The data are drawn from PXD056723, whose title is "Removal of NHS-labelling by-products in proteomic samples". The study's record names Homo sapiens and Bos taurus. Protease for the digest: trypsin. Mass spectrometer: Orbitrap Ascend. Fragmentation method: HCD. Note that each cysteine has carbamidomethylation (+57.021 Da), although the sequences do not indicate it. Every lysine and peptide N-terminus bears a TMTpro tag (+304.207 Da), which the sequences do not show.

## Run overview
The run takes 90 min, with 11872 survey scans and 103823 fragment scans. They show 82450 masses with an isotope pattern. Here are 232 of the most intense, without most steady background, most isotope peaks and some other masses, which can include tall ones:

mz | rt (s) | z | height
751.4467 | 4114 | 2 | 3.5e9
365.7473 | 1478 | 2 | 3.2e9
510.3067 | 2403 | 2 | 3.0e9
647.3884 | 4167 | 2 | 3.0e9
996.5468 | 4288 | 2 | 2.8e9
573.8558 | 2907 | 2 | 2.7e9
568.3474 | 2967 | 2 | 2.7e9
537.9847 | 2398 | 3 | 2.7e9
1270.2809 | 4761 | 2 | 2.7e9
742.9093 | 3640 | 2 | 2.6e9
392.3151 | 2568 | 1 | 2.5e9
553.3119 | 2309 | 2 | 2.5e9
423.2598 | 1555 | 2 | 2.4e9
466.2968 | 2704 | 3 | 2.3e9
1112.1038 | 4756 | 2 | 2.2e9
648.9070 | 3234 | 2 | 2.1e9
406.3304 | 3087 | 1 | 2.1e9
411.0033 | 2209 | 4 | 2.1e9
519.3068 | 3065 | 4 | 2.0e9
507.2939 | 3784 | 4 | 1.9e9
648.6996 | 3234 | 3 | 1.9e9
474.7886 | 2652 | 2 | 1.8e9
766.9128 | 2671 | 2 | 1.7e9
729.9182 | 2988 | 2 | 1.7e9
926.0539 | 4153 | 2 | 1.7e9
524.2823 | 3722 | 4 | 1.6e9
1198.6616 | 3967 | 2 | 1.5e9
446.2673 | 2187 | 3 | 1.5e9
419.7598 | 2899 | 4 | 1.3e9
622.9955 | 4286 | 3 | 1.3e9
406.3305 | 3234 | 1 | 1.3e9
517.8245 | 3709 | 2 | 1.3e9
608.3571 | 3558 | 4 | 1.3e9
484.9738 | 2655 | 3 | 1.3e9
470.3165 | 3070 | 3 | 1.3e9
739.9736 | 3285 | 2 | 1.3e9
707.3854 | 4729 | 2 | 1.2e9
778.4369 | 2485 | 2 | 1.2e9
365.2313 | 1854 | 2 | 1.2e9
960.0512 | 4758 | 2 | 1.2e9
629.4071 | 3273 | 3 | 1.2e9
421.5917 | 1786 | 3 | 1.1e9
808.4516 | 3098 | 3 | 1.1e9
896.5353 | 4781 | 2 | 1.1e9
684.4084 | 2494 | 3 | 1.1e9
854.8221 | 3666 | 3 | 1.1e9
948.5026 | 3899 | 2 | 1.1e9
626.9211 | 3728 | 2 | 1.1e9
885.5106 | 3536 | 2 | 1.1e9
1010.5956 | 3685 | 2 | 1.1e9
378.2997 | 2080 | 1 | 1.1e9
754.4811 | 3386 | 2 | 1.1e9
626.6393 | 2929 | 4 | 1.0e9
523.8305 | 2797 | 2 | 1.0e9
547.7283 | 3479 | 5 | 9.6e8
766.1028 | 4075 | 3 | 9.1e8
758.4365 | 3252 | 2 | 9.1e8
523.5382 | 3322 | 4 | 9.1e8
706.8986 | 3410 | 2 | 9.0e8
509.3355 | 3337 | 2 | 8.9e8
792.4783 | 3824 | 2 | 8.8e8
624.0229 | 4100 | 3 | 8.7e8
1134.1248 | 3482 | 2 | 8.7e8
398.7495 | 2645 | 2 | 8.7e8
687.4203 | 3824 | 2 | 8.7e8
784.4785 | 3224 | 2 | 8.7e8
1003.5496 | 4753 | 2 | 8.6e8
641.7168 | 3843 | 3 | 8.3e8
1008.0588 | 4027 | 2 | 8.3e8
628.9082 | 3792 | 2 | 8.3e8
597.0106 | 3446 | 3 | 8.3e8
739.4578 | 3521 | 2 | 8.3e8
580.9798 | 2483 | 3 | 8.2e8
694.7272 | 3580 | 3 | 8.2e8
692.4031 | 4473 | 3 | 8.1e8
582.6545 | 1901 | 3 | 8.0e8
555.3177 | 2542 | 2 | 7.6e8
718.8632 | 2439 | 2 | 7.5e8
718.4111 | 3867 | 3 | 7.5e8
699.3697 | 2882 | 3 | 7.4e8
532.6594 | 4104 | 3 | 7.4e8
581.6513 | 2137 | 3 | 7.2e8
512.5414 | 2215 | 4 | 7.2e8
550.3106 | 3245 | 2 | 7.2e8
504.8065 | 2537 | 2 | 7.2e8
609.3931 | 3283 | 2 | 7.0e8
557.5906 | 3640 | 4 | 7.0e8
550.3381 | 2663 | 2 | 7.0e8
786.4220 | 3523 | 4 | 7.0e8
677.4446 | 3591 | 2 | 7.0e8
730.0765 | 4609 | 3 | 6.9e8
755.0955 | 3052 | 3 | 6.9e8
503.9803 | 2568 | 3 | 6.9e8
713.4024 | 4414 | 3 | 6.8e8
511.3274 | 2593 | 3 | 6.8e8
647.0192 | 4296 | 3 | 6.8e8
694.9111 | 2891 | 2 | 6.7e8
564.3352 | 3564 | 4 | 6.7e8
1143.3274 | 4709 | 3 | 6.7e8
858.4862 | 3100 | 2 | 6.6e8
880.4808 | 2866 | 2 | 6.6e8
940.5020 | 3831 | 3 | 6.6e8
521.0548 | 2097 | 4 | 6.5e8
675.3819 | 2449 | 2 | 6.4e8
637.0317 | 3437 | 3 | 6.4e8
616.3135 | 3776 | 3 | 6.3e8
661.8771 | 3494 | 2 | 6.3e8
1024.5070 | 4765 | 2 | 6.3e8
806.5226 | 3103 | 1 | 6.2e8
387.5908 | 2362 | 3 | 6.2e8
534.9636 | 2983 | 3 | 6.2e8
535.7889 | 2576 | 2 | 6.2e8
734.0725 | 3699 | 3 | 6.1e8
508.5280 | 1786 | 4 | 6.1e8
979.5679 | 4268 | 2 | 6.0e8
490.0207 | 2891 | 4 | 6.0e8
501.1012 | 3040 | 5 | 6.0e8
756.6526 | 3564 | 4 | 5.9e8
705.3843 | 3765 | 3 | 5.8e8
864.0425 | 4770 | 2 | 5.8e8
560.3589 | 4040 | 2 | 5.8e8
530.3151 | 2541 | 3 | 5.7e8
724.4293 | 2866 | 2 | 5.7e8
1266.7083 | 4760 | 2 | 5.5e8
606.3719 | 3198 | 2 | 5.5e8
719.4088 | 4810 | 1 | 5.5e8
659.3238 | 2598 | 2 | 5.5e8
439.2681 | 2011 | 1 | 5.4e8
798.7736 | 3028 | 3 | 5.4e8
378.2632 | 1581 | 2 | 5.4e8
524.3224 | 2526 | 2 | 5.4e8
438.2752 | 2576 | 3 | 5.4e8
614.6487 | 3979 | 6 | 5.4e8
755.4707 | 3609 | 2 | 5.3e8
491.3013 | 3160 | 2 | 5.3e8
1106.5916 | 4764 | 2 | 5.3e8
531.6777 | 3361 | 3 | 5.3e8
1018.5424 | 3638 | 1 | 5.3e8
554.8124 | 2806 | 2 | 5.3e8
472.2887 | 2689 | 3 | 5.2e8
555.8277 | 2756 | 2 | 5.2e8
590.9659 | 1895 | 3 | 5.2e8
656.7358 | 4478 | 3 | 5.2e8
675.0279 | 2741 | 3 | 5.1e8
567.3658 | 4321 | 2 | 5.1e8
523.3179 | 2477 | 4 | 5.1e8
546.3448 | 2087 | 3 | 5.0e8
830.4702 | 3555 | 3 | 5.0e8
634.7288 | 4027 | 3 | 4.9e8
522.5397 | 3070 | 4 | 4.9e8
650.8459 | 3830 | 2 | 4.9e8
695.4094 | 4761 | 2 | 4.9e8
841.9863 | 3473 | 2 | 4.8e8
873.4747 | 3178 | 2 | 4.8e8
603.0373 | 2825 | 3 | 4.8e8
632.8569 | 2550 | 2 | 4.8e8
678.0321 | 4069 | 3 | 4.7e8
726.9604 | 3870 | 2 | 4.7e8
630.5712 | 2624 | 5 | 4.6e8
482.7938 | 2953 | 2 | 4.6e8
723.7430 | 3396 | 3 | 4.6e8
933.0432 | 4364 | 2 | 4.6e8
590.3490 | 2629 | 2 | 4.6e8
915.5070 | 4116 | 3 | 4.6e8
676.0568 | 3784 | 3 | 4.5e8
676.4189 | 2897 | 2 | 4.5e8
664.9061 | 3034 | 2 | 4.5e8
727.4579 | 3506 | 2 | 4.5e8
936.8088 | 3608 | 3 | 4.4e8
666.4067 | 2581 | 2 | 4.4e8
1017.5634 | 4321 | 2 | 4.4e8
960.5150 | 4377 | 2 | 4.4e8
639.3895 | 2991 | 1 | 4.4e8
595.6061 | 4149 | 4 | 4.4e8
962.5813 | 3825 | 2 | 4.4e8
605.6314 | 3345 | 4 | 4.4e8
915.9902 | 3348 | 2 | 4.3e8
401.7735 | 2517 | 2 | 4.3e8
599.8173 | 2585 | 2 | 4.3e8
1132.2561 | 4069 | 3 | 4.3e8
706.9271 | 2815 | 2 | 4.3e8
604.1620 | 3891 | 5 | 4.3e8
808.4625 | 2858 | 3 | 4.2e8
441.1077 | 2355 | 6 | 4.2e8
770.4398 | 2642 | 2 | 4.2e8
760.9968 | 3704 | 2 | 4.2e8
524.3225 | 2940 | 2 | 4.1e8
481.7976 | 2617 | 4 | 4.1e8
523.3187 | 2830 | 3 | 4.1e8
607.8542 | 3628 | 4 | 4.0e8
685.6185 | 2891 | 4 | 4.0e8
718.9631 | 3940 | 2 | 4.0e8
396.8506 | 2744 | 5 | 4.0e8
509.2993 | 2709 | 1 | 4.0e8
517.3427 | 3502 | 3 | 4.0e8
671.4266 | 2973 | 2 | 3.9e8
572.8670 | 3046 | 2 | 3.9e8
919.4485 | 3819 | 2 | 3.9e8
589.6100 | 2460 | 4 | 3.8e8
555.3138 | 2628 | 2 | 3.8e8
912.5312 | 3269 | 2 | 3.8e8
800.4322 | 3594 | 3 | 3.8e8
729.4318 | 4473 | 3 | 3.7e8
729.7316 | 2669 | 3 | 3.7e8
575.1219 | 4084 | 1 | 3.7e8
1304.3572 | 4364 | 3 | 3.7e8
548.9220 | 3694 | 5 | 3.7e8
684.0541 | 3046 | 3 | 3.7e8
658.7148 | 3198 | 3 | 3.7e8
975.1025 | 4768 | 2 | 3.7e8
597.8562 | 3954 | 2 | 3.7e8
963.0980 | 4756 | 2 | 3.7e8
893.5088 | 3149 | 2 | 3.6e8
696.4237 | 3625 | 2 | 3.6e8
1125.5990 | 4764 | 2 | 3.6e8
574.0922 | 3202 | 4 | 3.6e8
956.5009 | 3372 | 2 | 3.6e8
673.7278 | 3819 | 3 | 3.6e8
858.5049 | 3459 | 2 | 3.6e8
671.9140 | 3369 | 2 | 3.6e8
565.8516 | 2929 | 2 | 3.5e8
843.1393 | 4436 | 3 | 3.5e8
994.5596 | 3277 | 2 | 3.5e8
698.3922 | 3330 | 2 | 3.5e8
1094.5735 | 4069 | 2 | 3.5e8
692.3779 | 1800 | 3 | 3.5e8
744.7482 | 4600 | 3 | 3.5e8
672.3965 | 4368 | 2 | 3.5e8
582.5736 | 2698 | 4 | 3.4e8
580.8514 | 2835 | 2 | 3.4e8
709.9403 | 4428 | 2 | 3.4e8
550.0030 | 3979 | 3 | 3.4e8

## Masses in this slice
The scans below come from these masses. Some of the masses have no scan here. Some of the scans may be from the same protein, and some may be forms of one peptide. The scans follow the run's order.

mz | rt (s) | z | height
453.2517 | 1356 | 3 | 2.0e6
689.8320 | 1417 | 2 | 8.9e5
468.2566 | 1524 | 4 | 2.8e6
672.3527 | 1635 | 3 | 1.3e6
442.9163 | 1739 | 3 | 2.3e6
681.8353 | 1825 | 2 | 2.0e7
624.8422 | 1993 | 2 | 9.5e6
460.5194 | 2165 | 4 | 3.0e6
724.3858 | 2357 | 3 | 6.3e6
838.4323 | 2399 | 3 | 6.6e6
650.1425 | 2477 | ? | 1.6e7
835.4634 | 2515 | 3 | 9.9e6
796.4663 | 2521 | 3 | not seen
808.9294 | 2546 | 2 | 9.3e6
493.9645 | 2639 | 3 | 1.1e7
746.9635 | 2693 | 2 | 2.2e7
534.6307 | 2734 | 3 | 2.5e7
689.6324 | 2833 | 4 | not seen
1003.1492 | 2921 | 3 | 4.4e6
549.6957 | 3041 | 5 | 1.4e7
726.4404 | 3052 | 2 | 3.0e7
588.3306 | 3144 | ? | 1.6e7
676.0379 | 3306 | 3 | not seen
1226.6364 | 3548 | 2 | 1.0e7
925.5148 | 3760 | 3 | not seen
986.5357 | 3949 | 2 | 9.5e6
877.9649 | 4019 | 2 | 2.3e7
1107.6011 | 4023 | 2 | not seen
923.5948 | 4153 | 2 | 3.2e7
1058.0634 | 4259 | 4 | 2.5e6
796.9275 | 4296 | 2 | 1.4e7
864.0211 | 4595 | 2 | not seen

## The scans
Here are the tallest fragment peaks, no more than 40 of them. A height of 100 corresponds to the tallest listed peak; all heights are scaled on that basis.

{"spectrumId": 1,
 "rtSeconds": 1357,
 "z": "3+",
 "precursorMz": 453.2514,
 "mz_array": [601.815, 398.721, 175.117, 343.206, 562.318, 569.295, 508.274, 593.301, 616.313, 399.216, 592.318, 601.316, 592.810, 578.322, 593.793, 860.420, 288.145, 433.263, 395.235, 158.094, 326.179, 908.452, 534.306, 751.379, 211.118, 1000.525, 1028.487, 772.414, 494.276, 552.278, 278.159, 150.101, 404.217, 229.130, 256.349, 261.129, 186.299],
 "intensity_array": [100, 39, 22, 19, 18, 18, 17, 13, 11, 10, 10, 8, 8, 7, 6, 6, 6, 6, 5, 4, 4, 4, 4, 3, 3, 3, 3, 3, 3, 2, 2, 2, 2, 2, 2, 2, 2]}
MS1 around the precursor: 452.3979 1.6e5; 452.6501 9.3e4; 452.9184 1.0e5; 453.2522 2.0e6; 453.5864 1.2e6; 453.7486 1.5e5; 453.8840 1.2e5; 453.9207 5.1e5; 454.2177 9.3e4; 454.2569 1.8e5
Assigned peaks:
y(1) 175.117
y(3) 343.206
y(5) 569.295
y(7)²⁺ 398.721
b(1) 433.263
b(2) 562.318
b(4)²⁺ 395.235
b(6)²⁺ 508.274
b(8)²⁺ 592.318
y(1)-NH3 158.094
y(2)-NH3 229.130
y(3)-NH3 326.179
y(5)-NH3 552.278
y(8)-NH3 908.452
b(3)-NH3 616.313
b(4)-NH3 772.414
Peptide call: QEARPEPAR
Confidence in the match: 99%

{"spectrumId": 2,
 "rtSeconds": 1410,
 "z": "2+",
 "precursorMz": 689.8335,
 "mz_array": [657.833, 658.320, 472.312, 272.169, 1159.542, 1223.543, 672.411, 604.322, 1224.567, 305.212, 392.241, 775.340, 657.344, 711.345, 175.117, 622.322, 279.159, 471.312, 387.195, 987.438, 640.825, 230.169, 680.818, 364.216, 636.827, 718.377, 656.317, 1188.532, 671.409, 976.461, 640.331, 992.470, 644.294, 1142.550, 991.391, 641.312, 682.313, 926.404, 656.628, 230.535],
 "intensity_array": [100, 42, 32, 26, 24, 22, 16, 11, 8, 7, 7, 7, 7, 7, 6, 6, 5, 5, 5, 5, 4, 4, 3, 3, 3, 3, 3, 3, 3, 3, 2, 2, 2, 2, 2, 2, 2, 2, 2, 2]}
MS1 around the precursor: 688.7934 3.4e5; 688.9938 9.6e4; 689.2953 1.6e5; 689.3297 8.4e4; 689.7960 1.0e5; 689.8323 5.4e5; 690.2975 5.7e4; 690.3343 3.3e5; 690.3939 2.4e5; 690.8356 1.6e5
Assigned peaks:
y(1) 175.117
y(6) 775.340
y(8) 987.438
b(1) 392.241
b(3) 604.322
b(4) 718.377
y(5)-NH3 644.294
y(6)-CH4SO 711.345
precursor-CH4SO²⁺ 657.833
precursor-H2O²⁺ 680.818
tag ion 305.212
Peptide call: SPDNPM(+15.99)NQR
Confidence in the match: 90%

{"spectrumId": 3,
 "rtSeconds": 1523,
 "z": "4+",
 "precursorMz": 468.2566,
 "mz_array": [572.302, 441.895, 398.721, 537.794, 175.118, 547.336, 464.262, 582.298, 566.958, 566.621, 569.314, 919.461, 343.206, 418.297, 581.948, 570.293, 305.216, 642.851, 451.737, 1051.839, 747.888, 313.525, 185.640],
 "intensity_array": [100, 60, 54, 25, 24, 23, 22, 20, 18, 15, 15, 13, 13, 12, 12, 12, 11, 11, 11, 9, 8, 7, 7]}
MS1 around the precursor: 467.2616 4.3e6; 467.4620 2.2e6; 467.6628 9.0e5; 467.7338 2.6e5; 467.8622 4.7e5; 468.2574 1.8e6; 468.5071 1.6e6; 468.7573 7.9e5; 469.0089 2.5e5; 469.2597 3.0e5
Compared with scan 1, the neutral mass is about 512.26 Da heavier. Shared peaks include that scan's y(1), y(3) and y(7)²⁺.
Assigned peaks:
y(1) 175.118
y(3) 343.206
y(7)²⁺ 398.721
y(11)³⁺ 441.895
b(1) 418.297
b(2) 547.336
b(6)²⁺ 537.794
b(5)-H2O²⁺ 464.262
b(8)-NH3²⁺ 642.851
Peptide call: LENRQEARPEPAR
Confidence in the match: 99%

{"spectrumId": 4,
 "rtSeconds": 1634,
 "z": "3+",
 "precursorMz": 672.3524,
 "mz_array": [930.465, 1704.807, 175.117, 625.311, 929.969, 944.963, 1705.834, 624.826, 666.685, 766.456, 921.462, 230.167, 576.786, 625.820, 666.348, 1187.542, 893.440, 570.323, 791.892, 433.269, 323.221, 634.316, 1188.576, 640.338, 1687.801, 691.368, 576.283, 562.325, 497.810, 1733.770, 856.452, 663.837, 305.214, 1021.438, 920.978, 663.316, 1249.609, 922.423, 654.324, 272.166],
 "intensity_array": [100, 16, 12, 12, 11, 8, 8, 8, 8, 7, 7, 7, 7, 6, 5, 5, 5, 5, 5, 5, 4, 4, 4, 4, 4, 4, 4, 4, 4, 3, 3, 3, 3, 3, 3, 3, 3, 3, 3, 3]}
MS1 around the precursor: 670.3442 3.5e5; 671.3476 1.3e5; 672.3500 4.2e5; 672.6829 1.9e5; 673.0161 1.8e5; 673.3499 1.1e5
Assigned peaks:
y(1) 175.117
y(6) 634.316
y(9) 1021.438
y(11)²⁺ 791.892
b(1) 433.269
b(3)²⁺ 497.810
b(4)²⁺ 562.325
b(6)²⁺ 691.368
b(10)²⁺ 856.452
b(11)²⁺ 920.978
precursor-H2O³⁺ 666.348
precursor-NH3³⁺ 666.685
tag ion 305.214
Peptide call: QKEEEEATASER
Confidence in the match: 99%

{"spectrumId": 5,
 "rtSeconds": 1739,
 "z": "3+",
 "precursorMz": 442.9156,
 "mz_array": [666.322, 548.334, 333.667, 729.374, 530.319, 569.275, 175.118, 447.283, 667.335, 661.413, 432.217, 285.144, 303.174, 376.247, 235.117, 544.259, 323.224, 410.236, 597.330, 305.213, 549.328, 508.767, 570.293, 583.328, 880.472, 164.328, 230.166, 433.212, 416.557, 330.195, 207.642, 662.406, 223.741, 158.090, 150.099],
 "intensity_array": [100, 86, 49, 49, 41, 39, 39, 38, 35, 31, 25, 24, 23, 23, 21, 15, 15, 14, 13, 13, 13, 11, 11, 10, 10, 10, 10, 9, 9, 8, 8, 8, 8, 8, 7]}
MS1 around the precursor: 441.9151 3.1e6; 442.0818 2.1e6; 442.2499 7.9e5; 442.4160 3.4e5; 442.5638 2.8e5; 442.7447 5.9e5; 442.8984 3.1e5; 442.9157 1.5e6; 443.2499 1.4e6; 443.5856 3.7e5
Assigned peaks:
y(1) 175.118
y(2) 303.174
y(3) 432.217
y(4) 569.275
y(4)²⁺ 285.144
y(5) 666.322
y(5)²⁺ 333.667
y(7) 880.472
b(1) 376.247
b(2) 447.283
b(3) 548.334
b(4) 661.413
y(1)-NH3 158.090
b(3)-H2O 530.319
internal-PH 235.117
tag ion 305.213
Peptide call: AATLPHEQR
Confidence in the match: 99%

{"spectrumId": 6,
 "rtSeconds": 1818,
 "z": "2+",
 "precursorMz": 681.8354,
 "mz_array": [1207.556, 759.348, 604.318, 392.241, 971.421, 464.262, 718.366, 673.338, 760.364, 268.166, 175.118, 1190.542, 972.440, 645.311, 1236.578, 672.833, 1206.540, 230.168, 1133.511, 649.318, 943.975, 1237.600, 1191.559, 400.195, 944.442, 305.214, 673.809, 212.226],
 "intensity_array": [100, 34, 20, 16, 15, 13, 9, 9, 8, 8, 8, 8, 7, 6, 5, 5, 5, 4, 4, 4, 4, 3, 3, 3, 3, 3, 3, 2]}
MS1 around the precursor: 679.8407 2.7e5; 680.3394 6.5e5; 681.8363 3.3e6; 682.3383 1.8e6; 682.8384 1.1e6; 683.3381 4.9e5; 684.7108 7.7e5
Against scan 2, the neutral mass is about 16.00 Da lighter. Recurring here: that scan's b(1), b(3), b(4) and y(1). Moved by the same mass: scan 2's y(6) to 759.348, y(8) to 971.421.
Assigned peaks:
y(1) 175.118
y(5) 645.311
y(6) 759.348
y(8) 971.421
b(1) 392.241
b(3) 604.318
b(4) 718.366
y(3)-NH3 400.195
precursor-H2O²⁺ 672.833
precursor-NH3²⁺ 673.338
tag ion 305.214
Peptide call: SPDNPMNQR
Confidence in the match: 98%

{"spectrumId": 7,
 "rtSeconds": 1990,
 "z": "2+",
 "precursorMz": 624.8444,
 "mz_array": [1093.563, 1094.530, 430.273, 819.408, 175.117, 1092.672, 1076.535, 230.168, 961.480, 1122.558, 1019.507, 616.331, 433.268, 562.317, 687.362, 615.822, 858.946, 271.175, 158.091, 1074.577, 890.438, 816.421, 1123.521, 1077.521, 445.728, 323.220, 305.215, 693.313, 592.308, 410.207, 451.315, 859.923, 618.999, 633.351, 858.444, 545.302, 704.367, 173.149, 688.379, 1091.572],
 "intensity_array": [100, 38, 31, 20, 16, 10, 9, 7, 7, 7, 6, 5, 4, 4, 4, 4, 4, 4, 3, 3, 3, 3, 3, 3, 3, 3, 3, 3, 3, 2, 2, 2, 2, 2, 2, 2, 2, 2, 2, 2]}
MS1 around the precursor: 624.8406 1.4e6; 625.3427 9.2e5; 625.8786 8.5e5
Assigned peaks:
y(1) 175.117
y(4) 430.273
y(5) 545.302
y(6) 616.331
y(8) 816.421
b(1) 433.268
b(2) 562.317
b(3) 633.351
b(5) 819.408
b(6) 890.438
b(7) 961.480
b(8) 1074.577
y(1)-NH3 158.091
y(2)-NH3 271.175
b(4)-NH3 687.362
Peptide call: QEAADAALR
Confidence in the match: 99%

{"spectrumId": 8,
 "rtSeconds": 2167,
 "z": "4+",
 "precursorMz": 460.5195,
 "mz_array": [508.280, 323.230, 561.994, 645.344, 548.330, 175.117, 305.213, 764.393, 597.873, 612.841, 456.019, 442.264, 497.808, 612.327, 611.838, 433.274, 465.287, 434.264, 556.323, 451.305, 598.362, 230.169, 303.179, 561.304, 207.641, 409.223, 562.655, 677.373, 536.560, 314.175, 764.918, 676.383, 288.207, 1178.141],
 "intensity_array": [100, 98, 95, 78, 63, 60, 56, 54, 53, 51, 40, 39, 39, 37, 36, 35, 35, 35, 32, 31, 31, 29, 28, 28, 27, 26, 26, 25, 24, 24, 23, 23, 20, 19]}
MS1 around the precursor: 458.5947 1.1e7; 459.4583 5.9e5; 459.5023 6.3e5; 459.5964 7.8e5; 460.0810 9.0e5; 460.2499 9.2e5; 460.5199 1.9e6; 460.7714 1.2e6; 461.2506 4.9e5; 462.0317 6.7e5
Assigned peaks:
y(1) 175.117
y(4) 508.280
y(5) 645.344
b(3)²⁺ 497.808
b(4)²⁺ 548.330
b(5)²⁺ 597.873
y(5)-H2O²⁺ 314.175
precursor-H2O⁴⁺ 456.019
tag ion 305.213
Peptide call: EKQTVHSVFR
Confidence in the match: 99%

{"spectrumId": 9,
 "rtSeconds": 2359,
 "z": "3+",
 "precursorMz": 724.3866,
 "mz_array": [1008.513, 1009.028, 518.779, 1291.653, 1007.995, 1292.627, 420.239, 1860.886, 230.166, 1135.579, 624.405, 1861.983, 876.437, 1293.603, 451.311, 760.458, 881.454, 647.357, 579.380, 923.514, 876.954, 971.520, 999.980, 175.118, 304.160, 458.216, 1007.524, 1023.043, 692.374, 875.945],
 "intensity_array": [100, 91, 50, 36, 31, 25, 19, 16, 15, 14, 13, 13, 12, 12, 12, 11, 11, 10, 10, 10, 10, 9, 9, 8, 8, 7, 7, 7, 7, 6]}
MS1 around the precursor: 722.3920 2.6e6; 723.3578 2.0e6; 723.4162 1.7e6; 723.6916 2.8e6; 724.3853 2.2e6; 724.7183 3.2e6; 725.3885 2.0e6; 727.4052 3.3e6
Assigned peaks:
y(1) 451.311
y(2) 579.380
y(6)²⁺ 518.779
b(1) 420.239
b(3) 647.357
b(4) 760.458
b(5) 923.514
b(7) 1135.579
Peptide call: DQVIYPDGREDQK
Confidence in the match: 99%

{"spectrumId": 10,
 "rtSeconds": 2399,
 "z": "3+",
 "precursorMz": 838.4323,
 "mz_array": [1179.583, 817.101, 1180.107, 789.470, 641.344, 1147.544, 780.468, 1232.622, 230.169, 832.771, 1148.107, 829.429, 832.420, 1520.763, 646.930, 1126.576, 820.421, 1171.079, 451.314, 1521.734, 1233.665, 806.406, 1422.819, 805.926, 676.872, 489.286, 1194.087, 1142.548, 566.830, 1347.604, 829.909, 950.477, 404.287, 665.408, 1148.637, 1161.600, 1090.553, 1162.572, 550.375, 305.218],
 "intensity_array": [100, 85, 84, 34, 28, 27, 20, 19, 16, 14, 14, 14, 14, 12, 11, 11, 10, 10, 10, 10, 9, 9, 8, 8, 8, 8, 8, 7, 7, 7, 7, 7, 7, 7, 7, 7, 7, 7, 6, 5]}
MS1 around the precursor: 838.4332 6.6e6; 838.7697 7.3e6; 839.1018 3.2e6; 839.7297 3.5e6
Assigned peaks:
y(4) 489.286
y(11) 1090.553
y(12) 1161.600
y(13) 1232.622
b(6)²⁺ 641.344
b(7)²⁺ 676.872
b(17)²⁺ 1126.576
b(5)-H2O 1148.637
precursor-NH3³⁺ 832.771
tag ion 305.218
Peptide call: GNEKEDAAGTSGLGELNSR
Confidence in the match: 90%

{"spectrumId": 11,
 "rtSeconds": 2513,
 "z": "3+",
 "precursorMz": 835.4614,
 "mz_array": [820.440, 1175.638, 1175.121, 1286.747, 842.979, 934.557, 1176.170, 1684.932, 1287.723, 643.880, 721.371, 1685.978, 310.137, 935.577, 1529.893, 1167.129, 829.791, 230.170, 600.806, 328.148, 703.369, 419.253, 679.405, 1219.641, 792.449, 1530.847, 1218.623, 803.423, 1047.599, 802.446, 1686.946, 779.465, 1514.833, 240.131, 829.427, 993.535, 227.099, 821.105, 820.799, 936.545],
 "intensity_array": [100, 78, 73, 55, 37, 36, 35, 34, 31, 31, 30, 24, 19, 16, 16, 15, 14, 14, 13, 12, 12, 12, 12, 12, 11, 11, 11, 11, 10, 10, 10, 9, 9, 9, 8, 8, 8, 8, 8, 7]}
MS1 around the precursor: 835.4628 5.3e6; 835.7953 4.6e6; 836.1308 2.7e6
Assigned peaks:
y(5) 934.557
y(9) 1286.747
y(9)²⁺ 643.880
y(10)²⁺ 679.405
y(13) 1684.932
y(13)²⁺ 842.979
b(1) 419.253
b(4) 721.371
b(5) 820.440
b(9) 1218.623
b(4)-H2O 703.369
b(5)-H2O 802.446
b(5)-NH3 803.423
a(5) 792.449
precursor-NH3³⁺ 829.791
internal-APA 240.131
internal-PET-H2O 310.137
internal-PET 328.148
Peptide call: NTNSVPETAPAAIPETKR
Confidence in the match: 90%

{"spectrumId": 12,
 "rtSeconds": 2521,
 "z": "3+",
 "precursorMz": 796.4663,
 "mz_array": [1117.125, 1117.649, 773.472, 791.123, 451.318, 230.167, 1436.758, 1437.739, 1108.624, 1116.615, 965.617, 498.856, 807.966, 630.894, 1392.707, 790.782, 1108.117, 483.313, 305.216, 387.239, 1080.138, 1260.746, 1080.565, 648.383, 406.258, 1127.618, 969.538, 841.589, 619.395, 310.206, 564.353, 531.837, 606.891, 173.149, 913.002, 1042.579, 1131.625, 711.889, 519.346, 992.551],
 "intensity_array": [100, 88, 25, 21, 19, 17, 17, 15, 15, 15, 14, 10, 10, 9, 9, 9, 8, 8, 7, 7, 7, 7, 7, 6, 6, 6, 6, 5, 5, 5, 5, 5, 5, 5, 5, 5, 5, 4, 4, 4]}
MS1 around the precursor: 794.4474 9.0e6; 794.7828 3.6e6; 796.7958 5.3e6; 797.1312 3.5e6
Assigned peaks:
y(1) 451.318
y(3) 619.395
y(3)²⁺ 310.206
y(5) 773.472
y(5)²⁺ 387.239
y(8) 1127.618
y(11)²⁺ 711.889
b(3) 965.617
b(3)²⁺ 483.313
b(4)²⁺ 531.837
b(6) 1260.746
b(6)²⁺ 630.894
b(9)²⁺ 807.966
precursor-NH3³⁺ 790.782
precursor-NH3³⁺ M+1 791.123
Peptide call: KVEPPTPQEPGPAK
Confidence in the match: 90%

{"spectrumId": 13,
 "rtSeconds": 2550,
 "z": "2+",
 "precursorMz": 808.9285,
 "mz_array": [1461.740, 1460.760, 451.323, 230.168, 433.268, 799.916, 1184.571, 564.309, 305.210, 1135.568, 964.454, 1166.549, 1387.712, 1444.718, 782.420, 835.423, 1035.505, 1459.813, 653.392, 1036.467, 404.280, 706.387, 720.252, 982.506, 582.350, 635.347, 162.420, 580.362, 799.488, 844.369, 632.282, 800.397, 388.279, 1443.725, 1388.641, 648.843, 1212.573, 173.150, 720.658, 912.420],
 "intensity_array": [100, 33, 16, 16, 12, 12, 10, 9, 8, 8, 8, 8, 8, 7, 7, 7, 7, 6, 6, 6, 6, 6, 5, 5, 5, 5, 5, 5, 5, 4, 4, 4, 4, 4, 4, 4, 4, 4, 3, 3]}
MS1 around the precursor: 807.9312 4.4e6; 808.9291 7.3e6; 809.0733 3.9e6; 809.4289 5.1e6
Assigned peaks:
y(1) 451.323
y(2) 582.350
y(3) 653.392
y(4) 782.420
y(6) 982.506
y(8) 1184.571
b(1) 433.268
b(2) 564.309
b(3) 635.347
b(4) 706.387
b(5) 835.423
b(6) 964.454
b(7) 1035.505
b(8) 1166.549
precursor-H2O²⁺ 799.916
tag ion 305.210
Peptide call: QMAAEEAMK
Confidence in the match: 99%

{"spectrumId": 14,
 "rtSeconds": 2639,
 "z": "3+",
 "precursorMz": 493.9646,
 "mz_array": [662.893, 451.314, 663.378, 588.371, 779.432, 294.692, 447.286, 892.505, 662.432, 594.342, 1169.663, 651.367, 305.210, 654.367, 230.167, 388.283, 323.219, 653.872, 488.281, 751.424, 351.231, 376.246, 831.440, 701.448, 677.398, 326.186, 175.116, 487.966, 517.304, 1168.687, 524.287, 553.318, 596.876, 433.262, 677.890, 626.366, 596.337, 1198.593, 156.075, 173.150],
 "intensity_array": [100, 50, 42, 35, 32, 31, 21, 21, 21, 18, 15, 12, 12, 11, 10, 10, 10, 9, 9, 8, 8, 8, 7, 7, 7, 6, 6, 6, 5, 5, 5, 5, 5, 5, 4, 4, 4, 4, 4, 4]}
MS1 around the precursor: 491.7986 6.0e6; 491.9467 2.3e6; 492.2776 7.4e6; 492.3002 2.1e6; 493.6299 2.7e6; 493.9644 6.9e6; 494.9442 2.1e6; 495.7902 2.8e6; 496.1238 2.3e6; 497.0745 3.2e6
Assigned peaks:
y(1) 451.314
y(2) 588.371
y(2)²⁺ 294.692
y(3) 701.448
y(3)²⁺ 351.231
y(6)²⁺ 517.304
b(1) 376.246
b(2) 447.286
b(3) 594.342
b(4) 651.367
b(5) 779.432
b(6) 892.505
precursor-H2O³⁺ 487.966
precursor-NH3³⁺ 488.281
tag ion 305.210
Peptide call: AAFGQLHK
Confidence in the match: 99%

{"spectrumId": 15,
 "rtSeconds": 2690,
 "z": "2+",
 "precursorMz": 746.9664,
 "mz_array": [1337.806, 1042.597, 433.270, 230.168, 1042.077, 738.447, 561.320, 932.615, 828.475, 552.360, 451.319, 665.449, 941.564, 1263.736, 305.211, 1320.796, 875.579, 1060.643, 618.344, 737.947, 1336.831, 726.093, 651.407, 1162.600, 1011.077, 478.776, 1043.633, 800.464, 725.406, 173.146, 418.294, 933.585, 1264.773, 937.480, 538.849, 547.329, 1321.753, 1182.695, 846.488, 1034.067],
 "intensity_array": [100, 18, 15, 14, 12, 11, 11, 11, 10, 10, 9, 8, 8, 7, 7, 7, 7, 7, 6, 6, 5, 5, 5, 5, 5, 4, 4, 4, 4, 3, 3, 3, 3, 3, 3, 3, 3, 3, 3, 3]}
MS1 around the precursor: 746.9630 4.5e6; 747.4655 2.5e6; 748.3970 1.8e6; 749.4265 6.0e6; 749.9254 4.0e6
Assigned peaks:
y(1) 451.319
y(2) 552.360
y(3) 665.449
y(5) 875.579
y(6) 932.615
y(7) 1060.643
b(1) 433.270
b(2) 561.320
b(3) 618.344
b(5) 828.475
b(6) 941.564
b(7) 1042.597
y(7)-NH3 1043.633
precursor-H2O²⁺ 737.947
precursor-NH3²⁺ 738.447
tag ion 305.211
Peptide call: QQGPILTK
Confidence in the match: 99%

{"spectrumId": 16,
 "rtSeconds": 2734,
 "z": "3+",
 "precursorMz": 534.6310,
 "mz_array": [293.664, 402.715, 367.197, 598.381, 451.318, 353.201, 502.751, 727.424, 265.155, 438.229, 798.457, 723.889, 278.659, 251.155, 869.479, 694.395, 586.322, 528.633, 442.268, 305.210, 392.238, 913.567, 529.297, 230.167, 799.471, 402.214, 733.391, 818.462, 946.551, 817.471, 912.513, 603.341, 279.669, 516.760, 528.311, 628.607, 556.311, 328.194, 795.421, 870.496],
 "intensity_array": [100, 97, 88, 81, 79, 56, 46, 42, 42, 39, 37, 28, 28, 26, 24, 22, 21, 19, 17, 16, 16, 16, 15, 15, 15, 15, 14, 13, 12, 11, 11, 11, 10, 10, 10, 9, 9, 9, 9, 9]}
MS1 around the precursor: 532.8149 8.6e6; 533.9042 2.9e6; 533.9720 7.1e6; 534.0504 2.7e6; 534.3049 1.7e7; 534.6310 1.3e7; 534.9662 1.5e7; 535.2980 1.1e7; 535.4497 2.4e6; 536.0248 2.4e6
Assigned peaks:
y(1) 451.318
y(2) 598.381
y(3) 727.424
y(4) 798.457
b(1) 392.238
b(2) 529.297
b(2)²⁺ 265.155
b(3) 586.322
b(3)²⁺ 293.664
b(4) 733.391
b(4)²⁺ 367.197
b(5)²⁺ 402.715
b(6)²⁺ 438.229
b(7)²⁺ 502.751
precursor-H2O³⁺ 528.633
tag ion 305.210
Peptide call: SHGFAAEFK
Confidence in the match: 99%

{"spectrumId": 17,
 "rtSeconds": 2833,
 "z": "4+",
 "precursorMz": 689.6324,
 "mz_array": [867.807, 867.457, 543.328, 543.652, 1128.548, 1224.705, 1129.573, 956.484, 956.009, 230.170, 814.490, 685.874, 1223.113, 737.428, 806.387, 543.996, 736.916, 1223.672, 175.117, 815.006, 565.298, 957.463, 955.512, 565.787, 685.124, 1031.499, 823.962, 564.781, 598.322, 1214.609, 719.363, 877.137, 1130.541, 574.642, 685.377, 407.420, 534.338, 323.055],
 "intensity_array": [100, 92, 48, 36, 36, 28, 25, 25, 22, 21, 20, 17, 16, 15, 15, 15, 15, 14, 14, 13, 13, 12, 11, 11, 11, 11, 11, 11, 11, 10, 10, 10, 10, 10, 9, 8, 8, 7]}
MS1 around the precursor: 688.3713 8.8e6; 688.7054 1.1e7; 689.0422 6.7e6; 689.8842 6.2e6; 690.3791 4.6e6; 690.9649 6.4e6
Assigned peaks:
y(1) 175.117
y(7) 806.387
y(9) 1031.499
y(10) 1128.548
y(10)²⁺ 564.781
b(6)²⁺ 814.490
b(6)³⁺ 543.328
precursor-H2O⁴⁺ 685.124
precursor-NH3⁴⁺ 685.377
Peptide call: KEEKAEPPQAMNALMR
Confidence in the match: 90%

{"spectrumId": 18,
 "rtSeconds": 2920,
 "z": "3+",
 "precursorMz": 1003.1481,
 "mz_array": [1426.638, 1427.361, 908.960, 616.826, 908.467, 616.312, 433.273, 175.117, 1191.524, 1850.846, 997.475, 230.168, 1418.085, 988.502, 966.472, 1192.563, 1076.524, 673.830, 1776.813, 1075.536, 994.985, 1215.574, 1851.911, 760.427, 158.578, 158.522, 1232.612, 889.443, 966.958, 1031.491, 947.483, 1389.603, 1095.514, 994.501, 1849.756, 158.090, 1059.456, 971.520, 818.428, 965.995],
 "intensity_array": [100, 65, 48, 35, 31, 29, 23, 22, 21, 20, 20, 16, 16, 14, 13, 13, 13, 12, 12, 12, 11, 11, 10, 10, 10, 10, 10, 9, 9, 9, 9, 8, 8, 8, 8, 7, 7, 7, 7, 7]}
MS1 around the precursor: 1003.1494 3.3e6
Assigned peaks:
y(1) 175.117
y(8) 760.427
y(11) 1075.536
y(12)²⁺ 616.312
y(13)²⁺ 673.830
y(17)²⁺ 908.960
y(18)²⁺ 966.472
y(20)²⁺ 1095.514
b(1) 433.273
b(4) 818.428
b(5) 947.483
b(6) 1076.524
b(7) 1191.524
b(12) 1776.813
b(13)²⁺ 966.958
y(1)-NH3 158.090
b(18)-H2O²⁺ 1215.574
precursor-NH3³⁺ 997.475
Peptide call: QQQEEEDLN(+0.98)LEDRGEETVLGGGTR
Confidence in the match: 60%
Not ruled out: QQQEEEDLNLEDRGEETVLGGGTR picked at isotope +1 (20%)
The extra dalton could be deamidation or an isotope peak.

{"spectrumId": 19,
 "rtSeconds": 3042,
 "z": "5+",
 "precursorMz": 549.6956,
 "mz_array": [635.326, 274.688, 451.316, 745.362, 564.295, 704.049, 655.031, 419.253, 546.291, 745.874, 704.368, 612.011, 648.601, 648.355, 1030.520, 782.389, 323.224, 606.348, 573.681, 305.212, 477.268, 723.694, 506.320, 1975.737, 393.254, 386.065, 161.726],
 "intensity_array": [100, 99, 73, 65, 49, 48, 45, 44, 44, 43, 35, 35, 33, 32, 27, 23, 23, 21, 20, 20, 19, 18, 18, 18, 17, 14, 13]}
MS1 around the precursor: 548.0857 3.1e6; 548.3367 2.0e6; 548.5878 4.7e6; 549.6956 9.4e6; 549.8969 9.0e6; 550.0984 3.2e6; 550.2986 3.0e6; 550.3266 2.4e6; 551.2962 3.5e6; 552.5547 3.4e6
Assigned peaks:
y(1) 451.316
y(2)²⁺ 274.688
y(6)²⁺ 506.320
y(8)³⁺ 419.253
y(12)³⁺ 573.681
y(13)³⁺ 612.011
y(14)³⁺ 655.031
y(15)³⁺ 704.049
b(2) 477.268
b(3) 564.295
b(4) 635.326
b(5) 782.389
b(11)²⁺ 745.362
b(16)²⁺ 1030.520
precursor-NH3⁵⁺ 546.291
tag ion 305.212
Peptide call: DGSAFEDGLRHPFIVNHPK
Confidence in the match: 99%

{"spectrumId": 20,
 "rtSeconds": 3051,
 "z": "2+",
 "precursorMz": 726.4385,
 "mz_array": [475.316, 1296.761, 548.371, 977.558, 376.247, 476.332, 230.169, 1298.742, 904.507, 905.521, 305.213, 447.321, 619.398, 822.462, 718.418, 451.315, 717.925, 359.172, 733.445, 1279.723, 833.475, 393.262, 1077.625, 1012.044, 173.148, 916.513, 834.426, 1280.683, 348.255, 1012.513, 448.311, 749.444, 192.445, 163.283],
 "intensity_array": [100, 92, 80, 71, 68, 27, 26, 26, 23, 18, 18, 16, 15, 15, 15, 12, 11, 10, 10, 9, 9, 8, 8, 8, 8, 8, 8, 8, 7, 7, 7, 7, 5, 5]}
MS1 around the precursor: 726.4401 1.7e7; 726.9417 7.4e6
Assigned peaks:
y(1) 451.315
y(2) 548.371
y(3) 619.398
y(4) 733.445
y(6) 977.558
b(1) 376.247
b(2) 475.316
b(5) 833.475
b(6) 904.507
a(1) 348.255
a(2) 447.321
precursor-NH3²⁺ 717.925
tag ion 305.213
Peptide call: AVPFNAPK
Confidence in the match: 99%

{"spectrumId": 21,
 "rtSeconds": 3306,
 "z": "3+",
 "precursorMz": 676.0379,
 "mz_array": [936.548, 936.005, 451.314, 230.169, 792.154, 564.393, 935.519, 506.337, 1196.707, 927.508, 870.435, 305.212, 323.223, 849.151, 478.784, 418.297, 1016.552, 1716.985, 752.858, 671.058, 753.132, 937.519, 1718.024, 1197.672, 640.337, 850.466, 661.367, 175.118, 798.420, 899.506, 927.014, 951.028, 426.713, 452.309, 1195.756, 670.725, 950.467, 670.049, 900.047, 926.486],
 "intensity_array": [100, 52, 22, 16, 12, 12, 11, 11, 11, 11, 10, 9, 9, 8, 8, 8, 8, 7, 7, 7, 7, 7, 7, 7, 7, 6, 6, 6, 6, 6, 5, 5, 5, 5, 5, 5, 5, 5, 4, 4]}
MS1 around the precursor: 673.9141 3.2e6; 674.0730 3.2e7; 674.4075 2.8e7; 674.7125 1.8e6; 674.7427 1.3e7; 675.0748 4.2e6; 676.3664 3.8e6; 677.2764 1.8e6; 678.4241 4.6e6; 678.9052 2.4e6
Assigned peaks:
y(1) 175.118
y(9)²⁺ 478.784
b(3) 640.337
b(5) 870.435
b(15)²⁺ 926.486
precursor-H2O³⁺ 670.049
tag ion 305.212
Peptide call: MGFTEVTPVTGASLRR
Confidence in the match: 90%

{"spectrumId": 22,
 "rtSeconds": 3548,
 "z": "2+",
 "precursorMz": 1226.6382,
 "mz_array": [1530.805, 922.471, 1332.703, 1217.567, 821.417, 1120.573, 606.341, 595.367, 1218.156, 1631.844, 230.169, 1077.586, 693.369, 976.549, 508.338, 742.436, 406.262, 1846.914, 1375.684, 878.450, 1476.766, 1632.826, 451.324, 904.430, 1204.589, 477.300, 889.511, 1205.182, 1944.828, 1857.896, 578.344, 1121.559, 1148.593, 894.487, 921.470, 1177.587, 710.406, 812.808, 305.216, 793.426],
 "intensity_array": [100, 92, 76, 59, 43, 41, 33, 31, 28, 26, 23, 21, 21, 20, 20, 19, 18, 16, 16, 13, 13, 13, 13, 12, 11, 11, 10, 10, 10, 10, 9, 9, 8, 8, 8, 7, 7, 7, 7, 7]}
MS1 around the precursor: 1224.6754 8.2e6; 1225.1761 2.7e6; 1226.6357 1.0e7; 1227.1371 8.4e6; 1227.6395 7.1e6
Assigned peaks:
y(1) 451.324
y(2) 508.338
y(3) 595.367
y(4) 742.436
y(5) 889.511
y(6) 976.549
y(7) 1077.586
y(10) 1332.703
y(12) 1530.805
y(13) 1631.844
y(15) 1846.914
b(1) 406.262
b(2) 477.300
b(3) 606.341
b(4) 693.369
b(5) 821.417
b(6) 922.471
b(8) 1120.573
b(11) 1375.684
b(12) 1476.766
b(15) 1857.896
a(3) 578.344
precursor-NH3²⁺ 1218.156
Peptide call: TAESQTPTPSATSFFSGK
Confidence in the match: 99%

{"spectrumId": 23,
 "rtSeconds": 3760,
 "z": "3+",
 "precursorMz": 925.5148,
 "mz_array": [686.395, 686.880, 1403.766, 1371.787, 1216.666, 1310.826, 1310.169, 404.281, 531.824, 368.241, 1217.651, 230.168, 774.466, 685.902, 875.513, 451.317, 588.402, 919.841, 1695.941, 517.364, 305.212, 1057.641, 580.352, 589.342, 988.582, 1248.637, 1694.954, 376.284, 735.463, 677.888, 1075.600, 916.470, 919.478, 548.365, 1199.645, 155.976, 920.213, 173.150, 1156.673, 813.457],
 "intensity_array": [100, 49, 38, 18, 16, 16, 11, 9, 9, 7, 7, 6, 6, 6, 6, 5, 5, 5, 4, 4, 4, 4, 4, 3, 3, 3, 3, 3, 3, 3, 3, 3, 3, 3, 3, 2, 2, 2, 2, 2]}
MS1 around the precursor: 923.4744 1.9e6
Assigned peaks:
y(1) 451.317
y(3) 735.463
y(3)²⁺ 368.241
y(6)²⁺ 531.824
y(7)²⁺ 589.342
y(9) 1371.787
y(9)²⁺ 686.395
b(1) 404.281
b(2) 517.364
b(3) 588.402
b(5) 774.466
b(6) 875.513
b(7) 988.582
b(11) 1403.766
y(9)-NH3²⁺ 677.888
b(9)-H2O 1156.673
a(1) 376.284
precursor-NH3³⁺ 919.841
tag ion 305.212
Peptide call: VLAGETLSVNDPPDVLDRQK
Confidence in the match: 99%

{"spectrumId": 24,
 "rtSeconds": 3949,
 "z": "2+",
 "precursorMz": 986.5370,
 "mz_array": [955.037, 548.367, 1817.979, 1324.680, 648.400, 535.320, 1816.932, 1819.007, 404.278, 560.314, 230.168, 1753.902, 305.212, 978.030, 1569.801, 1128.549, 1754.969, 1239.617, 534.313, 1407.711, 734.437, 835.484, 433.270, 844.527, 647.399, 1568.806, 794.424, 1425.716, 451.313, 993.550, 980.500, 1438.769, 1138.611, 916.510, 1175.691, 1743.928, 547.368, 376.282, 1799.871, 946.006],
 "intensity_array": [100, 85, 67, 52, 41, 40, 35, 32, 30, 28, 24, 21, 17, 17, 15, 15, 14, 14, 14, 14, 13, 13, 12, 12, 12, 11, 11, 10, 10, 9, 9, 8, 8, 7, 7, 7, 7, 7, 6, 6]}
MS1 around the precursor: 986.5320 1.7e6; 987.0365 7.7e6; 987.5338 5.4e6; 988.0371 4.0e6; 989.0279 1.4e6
Assigned peaks:
y(5) 560.314
y(11) 1128.549
y(13) 1324.680
y(15) 1568.806
b(1) 404.278
b(2) 535.320
b(3) 648.400
b(5) 844.527
a(1) 376.282
precursor-NH3²⁺ 978.030
tag ion 305.212
y(15) M+1 1569.801
Peptide call: VMIPVPAGVEDGQTVR
Confidence in the match: 90%

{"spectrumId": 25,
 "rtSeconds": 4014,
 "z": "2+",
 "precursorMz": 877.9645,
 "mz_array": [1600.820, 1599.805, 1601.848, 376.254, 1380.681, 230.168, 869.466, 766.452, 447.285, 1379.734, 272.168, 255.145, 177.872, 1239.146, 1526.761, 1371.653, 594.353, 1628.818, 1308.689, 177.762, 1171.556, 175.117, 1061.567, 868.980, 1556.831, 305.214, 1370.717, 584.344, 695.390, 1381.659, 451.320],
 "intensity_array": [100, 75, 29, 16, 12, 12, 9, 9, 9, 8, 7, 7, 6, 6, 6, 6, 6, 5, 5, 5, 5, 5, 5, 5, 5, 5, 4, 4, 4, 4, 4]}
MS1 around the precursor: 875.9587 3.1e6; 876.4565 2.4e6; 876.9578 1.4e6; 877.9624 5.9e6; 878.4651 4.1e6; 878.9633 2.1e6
Assigned peaks:
y(1) 175.117
y(2) 272.168
y(5) 584.344
b(1) 376.254
b(2) 447.285
b(3) 594.353
b(5) 766.452
b(10) 1370.717
y(2)-NH3 255.145
y(6)-H2O 695.390
precursor-H2O²⁺ 868.980
precursor-NH3²⁺ 869.466
tag ion 305.214
Peptide call: AAFTAFEEAQLPR
Confidence in the match: 99%

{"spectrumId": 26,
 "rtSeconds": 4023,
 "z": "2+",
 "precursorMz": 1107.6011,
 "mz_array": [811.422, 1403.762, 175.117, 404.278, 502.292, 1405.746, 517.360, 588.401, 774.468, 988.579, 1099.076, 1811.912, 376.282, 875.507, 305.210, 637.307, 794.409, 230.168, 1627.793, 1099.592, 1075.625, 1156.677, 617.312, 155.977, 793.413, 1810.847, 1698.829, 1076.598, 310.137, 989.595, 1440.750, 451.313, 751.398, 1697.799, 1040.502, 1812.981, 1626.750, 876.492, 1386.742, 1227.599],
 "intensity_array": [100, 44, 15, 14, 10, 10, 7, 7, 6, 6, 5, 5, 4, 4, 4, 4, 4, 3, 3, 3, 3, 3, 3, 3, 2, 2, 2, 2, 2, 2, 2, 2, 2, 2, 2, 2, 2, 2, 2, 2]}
Compared with scan 23, the neutral mass is about 560.33 Da lighter. Shared peaks include that scan's b(1), b(2), b(3), b(5), b(6), b(7) and b(11).
Assigned peaks:
y(1) 175.117
y(4) 502.292
y(5) 617.312
y(7) 811.422
y(9) 1040.502
y(13) 1440.750
y(16) 1697.799
b(1) 404.278
b(2) 517.360
b(3) 588.401
b(5) 774.468
b(6) 875.507
b(7) 988.579
b(8) 1075.625
b(11) 1403.762
y(7)-H2O 793.413
y(7)-NH3 794.409
b(9)-H2O 1156.677
b(11)-NH3 1386.742
a(1) 376.282
precursor-NH3²⁺ 1099.076
internal-DPP 310.137
tag ion 305.210
Peptide call: VLAGETLSVNDPPDVLDR
Confidence in the match: 90%

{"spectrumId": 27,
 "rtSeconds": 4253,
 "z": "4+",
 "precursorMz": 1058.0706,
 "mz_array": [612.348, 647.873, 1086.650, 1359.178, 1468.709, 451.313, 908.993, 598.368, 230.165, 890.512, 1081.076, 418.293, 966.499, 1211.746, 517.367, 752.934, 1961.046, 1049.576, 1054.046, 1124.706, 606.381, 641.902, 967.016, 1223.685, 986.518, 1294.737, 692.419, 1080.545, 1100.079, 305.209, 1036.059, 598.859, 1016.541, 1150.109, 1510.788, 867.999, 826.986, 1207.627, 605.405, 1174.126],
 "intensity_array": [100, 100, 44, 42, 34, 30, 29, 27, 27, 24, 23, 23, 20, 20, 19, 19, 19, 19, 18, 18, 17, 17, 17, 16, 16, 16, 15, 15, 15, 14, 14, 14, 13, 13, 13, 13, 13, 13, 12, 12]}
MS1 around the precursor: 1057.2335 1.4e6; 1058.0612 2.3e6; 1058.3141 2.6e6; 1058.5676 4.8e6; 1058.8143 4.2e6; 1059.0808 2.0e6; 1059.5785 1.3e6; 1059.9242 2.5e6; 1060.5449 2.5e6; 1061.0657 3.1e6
Assigned peaks:
y(1) 451.313
y(5) 1124.706
y(6) 1211.746
y(6)²⁺ 606.381
y(7)²⁺ 641.902
y(12)²⁺ 908.993
y(13)²⁺ 966.499
y(15)²⁺ 1080.545
b(1) 418.293
b(2) 517.367
b(6) 890.512
b(8) 1086.650
b(9) 1223.685
b(9)²⁺ 612.348
b(10) 1294.737
b(10)²⁺ 647.873
b(12)²⁺ 752.934
b(18)²⁺ 1100.079
b(14)-H2O²⁺ 867.999
tag ion 305.209
Peptide call: LVSQTGPVHAPIFTMSVEVDGNSFEASGPSKK
Confidence in the match: 90%

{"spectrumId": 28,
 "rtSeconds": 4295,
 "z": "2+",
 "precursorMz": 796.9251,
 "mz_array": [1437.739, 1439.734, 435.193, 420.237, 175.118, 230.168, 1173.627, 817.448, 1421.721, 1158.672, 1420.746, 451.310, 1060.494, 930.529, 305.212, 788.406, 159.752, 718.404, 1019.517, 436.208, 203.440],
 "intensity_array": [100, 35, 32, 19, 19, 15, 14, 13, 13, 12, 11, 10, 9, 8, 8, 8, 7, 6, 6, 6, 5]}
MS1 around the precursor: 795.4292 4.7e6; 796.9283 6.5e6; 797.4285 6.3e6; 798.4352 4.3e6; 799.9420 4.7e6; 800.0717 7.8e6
Assigned peaks:
y(1) 175.118
y(3) 435.193
y(10) 1173.627
b(1) 420.237
b(4) 718.404
b(8) 1158.672
tag ion 305.212
Peptide call: DINAVLIDMER
Confidence in the match: 70%

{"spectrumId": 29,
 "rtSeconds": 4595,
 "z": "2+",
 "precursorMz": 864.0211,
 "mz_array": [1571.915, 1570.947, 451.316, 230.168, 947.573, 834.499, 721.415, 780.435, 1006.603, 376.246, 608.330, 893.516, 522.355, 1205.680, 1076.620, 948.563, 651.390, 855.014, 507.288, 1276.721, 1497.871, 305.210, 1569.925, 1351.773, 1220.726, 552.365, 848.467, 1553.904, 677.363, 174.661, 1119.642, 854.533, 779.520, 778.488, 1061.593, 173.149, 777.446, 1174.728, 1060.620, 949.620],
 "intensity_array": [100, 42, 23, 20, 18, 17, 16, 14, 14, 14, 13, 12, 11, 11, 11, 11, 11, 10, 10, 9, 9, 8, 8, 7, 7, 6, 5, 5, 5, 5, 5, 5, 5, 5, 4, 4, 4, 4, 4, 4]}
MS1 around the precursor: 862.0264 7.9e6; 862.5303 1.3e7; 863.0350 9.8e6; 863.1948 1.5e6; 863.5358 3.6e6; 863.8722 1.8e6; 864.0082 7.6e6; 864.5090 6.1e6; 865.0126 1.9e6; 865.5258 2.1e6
Assigned peaks:
y(1) 451.316
y(2) 522.355
y(3) 651.390
y(4) 780.435
y(5) 893.516
y(6) 1006.603
y(8) 1220.726
y(9) 1351.773
b(1) 376.246
b(2) 507.288
b(3) 608.330
b(4) 721.415
b(5) 834.499
b(6) 947.573
b(7) 1076.620
b(8) 1205.680
b(9) 1276.721
precursor-H2O²⁺ 855.014
tag ion 305.210
Peptide call: AMTILLEEAK
Confidence in the match: 90%

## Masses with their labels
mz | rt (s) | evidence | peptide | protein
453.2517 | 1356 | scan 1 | QEARPEPAR | ADAR
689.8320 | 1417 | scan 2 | SPDNPM(+15.99)NQR | CCDC124
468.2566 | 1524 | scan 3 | LENRQEARPEPAR | ADAR
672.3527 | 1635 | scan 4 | QKEEEEATASER | GPATCH4
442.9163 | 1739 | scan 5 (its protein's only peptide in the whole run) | AATLPHEQR | AAGAB (rests on one peptide)
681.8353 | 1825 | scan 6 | SPDNPMNQR | CCDC124
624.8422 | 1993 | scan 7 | QEAADAALR | ADAR
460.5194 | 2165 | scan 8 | EKQTVHSVFR | ABCD3
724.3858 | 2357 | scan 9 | DQVIYPDGREDQK | ABCD3
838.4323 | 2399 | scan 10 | GNEKEDAAGTSGLGELNSR | GPATCH4
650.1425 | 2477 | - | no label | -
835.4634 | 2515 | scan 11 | NTNSVPETAPAAIPETKR | ADAR
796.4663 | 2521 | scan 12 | KVEPPTPQEPGPAK | MPRIP
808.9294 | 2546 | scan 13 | QMAAEEAMK | ADAR
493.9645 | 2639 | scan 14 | AAFGQLHK | ILF3
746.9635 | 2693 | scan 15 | QQGPILTK | a variant or close relative of ILF3
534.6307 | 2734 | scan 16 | SHGFAAEFK | ADAR
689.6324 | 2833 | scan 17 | KEEKAEPPQAMNALMR | ILF3
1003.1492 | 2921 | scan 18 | QQQEEEDLN(+0.98)LEDRGEETVLGGGTR (uncertain) | GPATCH4, if the peptide is right
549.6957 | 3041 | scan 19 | DGSAFEDGLRHPFIVNHPK | ADAR
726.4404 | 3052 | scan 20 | AVPFNAPK | CCDC124
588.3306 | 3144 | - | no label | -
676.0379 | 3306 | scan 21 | MGFTEVTPVTGASLRR | ADAR
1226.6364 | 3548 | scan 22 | TAESQTPTPSATSFFSGK | ADAR
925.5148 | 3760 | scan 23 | VLAGETLSVNDPPDVLDRQK | ILF3
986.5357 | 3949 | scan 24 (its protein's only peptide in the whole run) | VMIPVPAGVEDGQTVR | DNAJA3 (rests on one peptide)
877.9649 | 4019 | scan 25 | AAFTAFEEAQLPR | CCDC124
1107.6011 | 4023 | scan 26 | VLAGETLSVNDPPDVLDR | ILF3
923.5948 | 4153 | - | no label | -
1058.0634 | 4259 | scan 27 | LVSQTGPVHAPIFTMSVEVDGNSFEASGPSKK | ILF3
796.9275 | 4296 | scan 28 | DINAVLIDMER (uncertain) | ADAR, if the peptide is right
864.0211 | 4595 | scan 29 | AMTILLEEAK | ADAR

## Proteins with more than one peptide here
- Scans 1, 3, 7, 11, 13, 16, 19, 21, 22 and 29: 10 peptides of Double-stranded RNA-specific adenosine deaminase (ADAR, P55265). These scans cover residues 368-385, 419-431, 565-574, 596-613, 670-678, 737-745, 782-790, 802-817 and 1087-1105 of its 1226 residues. Scan 28 may belong here too.
- Scans 2, 6, 20 and 25: 3 peptides of Coiled-coil domain-containing protein 124 (CCDC124, Q96CT7). These scans cover residues 171-183 and 207-223 of its 223 residues.
- Scans 4 and 10: 2 peptides of G patch domain-containing protein 4 (GPATCH4, Q5T3I0). These scans cover residues 211-222 and 262-280 of its 446 residues. Scan 18 may belong here too.
- Scans 8 and 9: 2 peptides of ATP-binding cassette sub-family D member 3 (ABCD3, P28288). These scans cover residues 288-297 and 521-533 of its 659 residues.
- Scans 14, 15, 17, 23, 26 and 27: 6 peptides of Interleukin enhancer-binding factor 3 (ILF3, Q12906) or of its close relatives.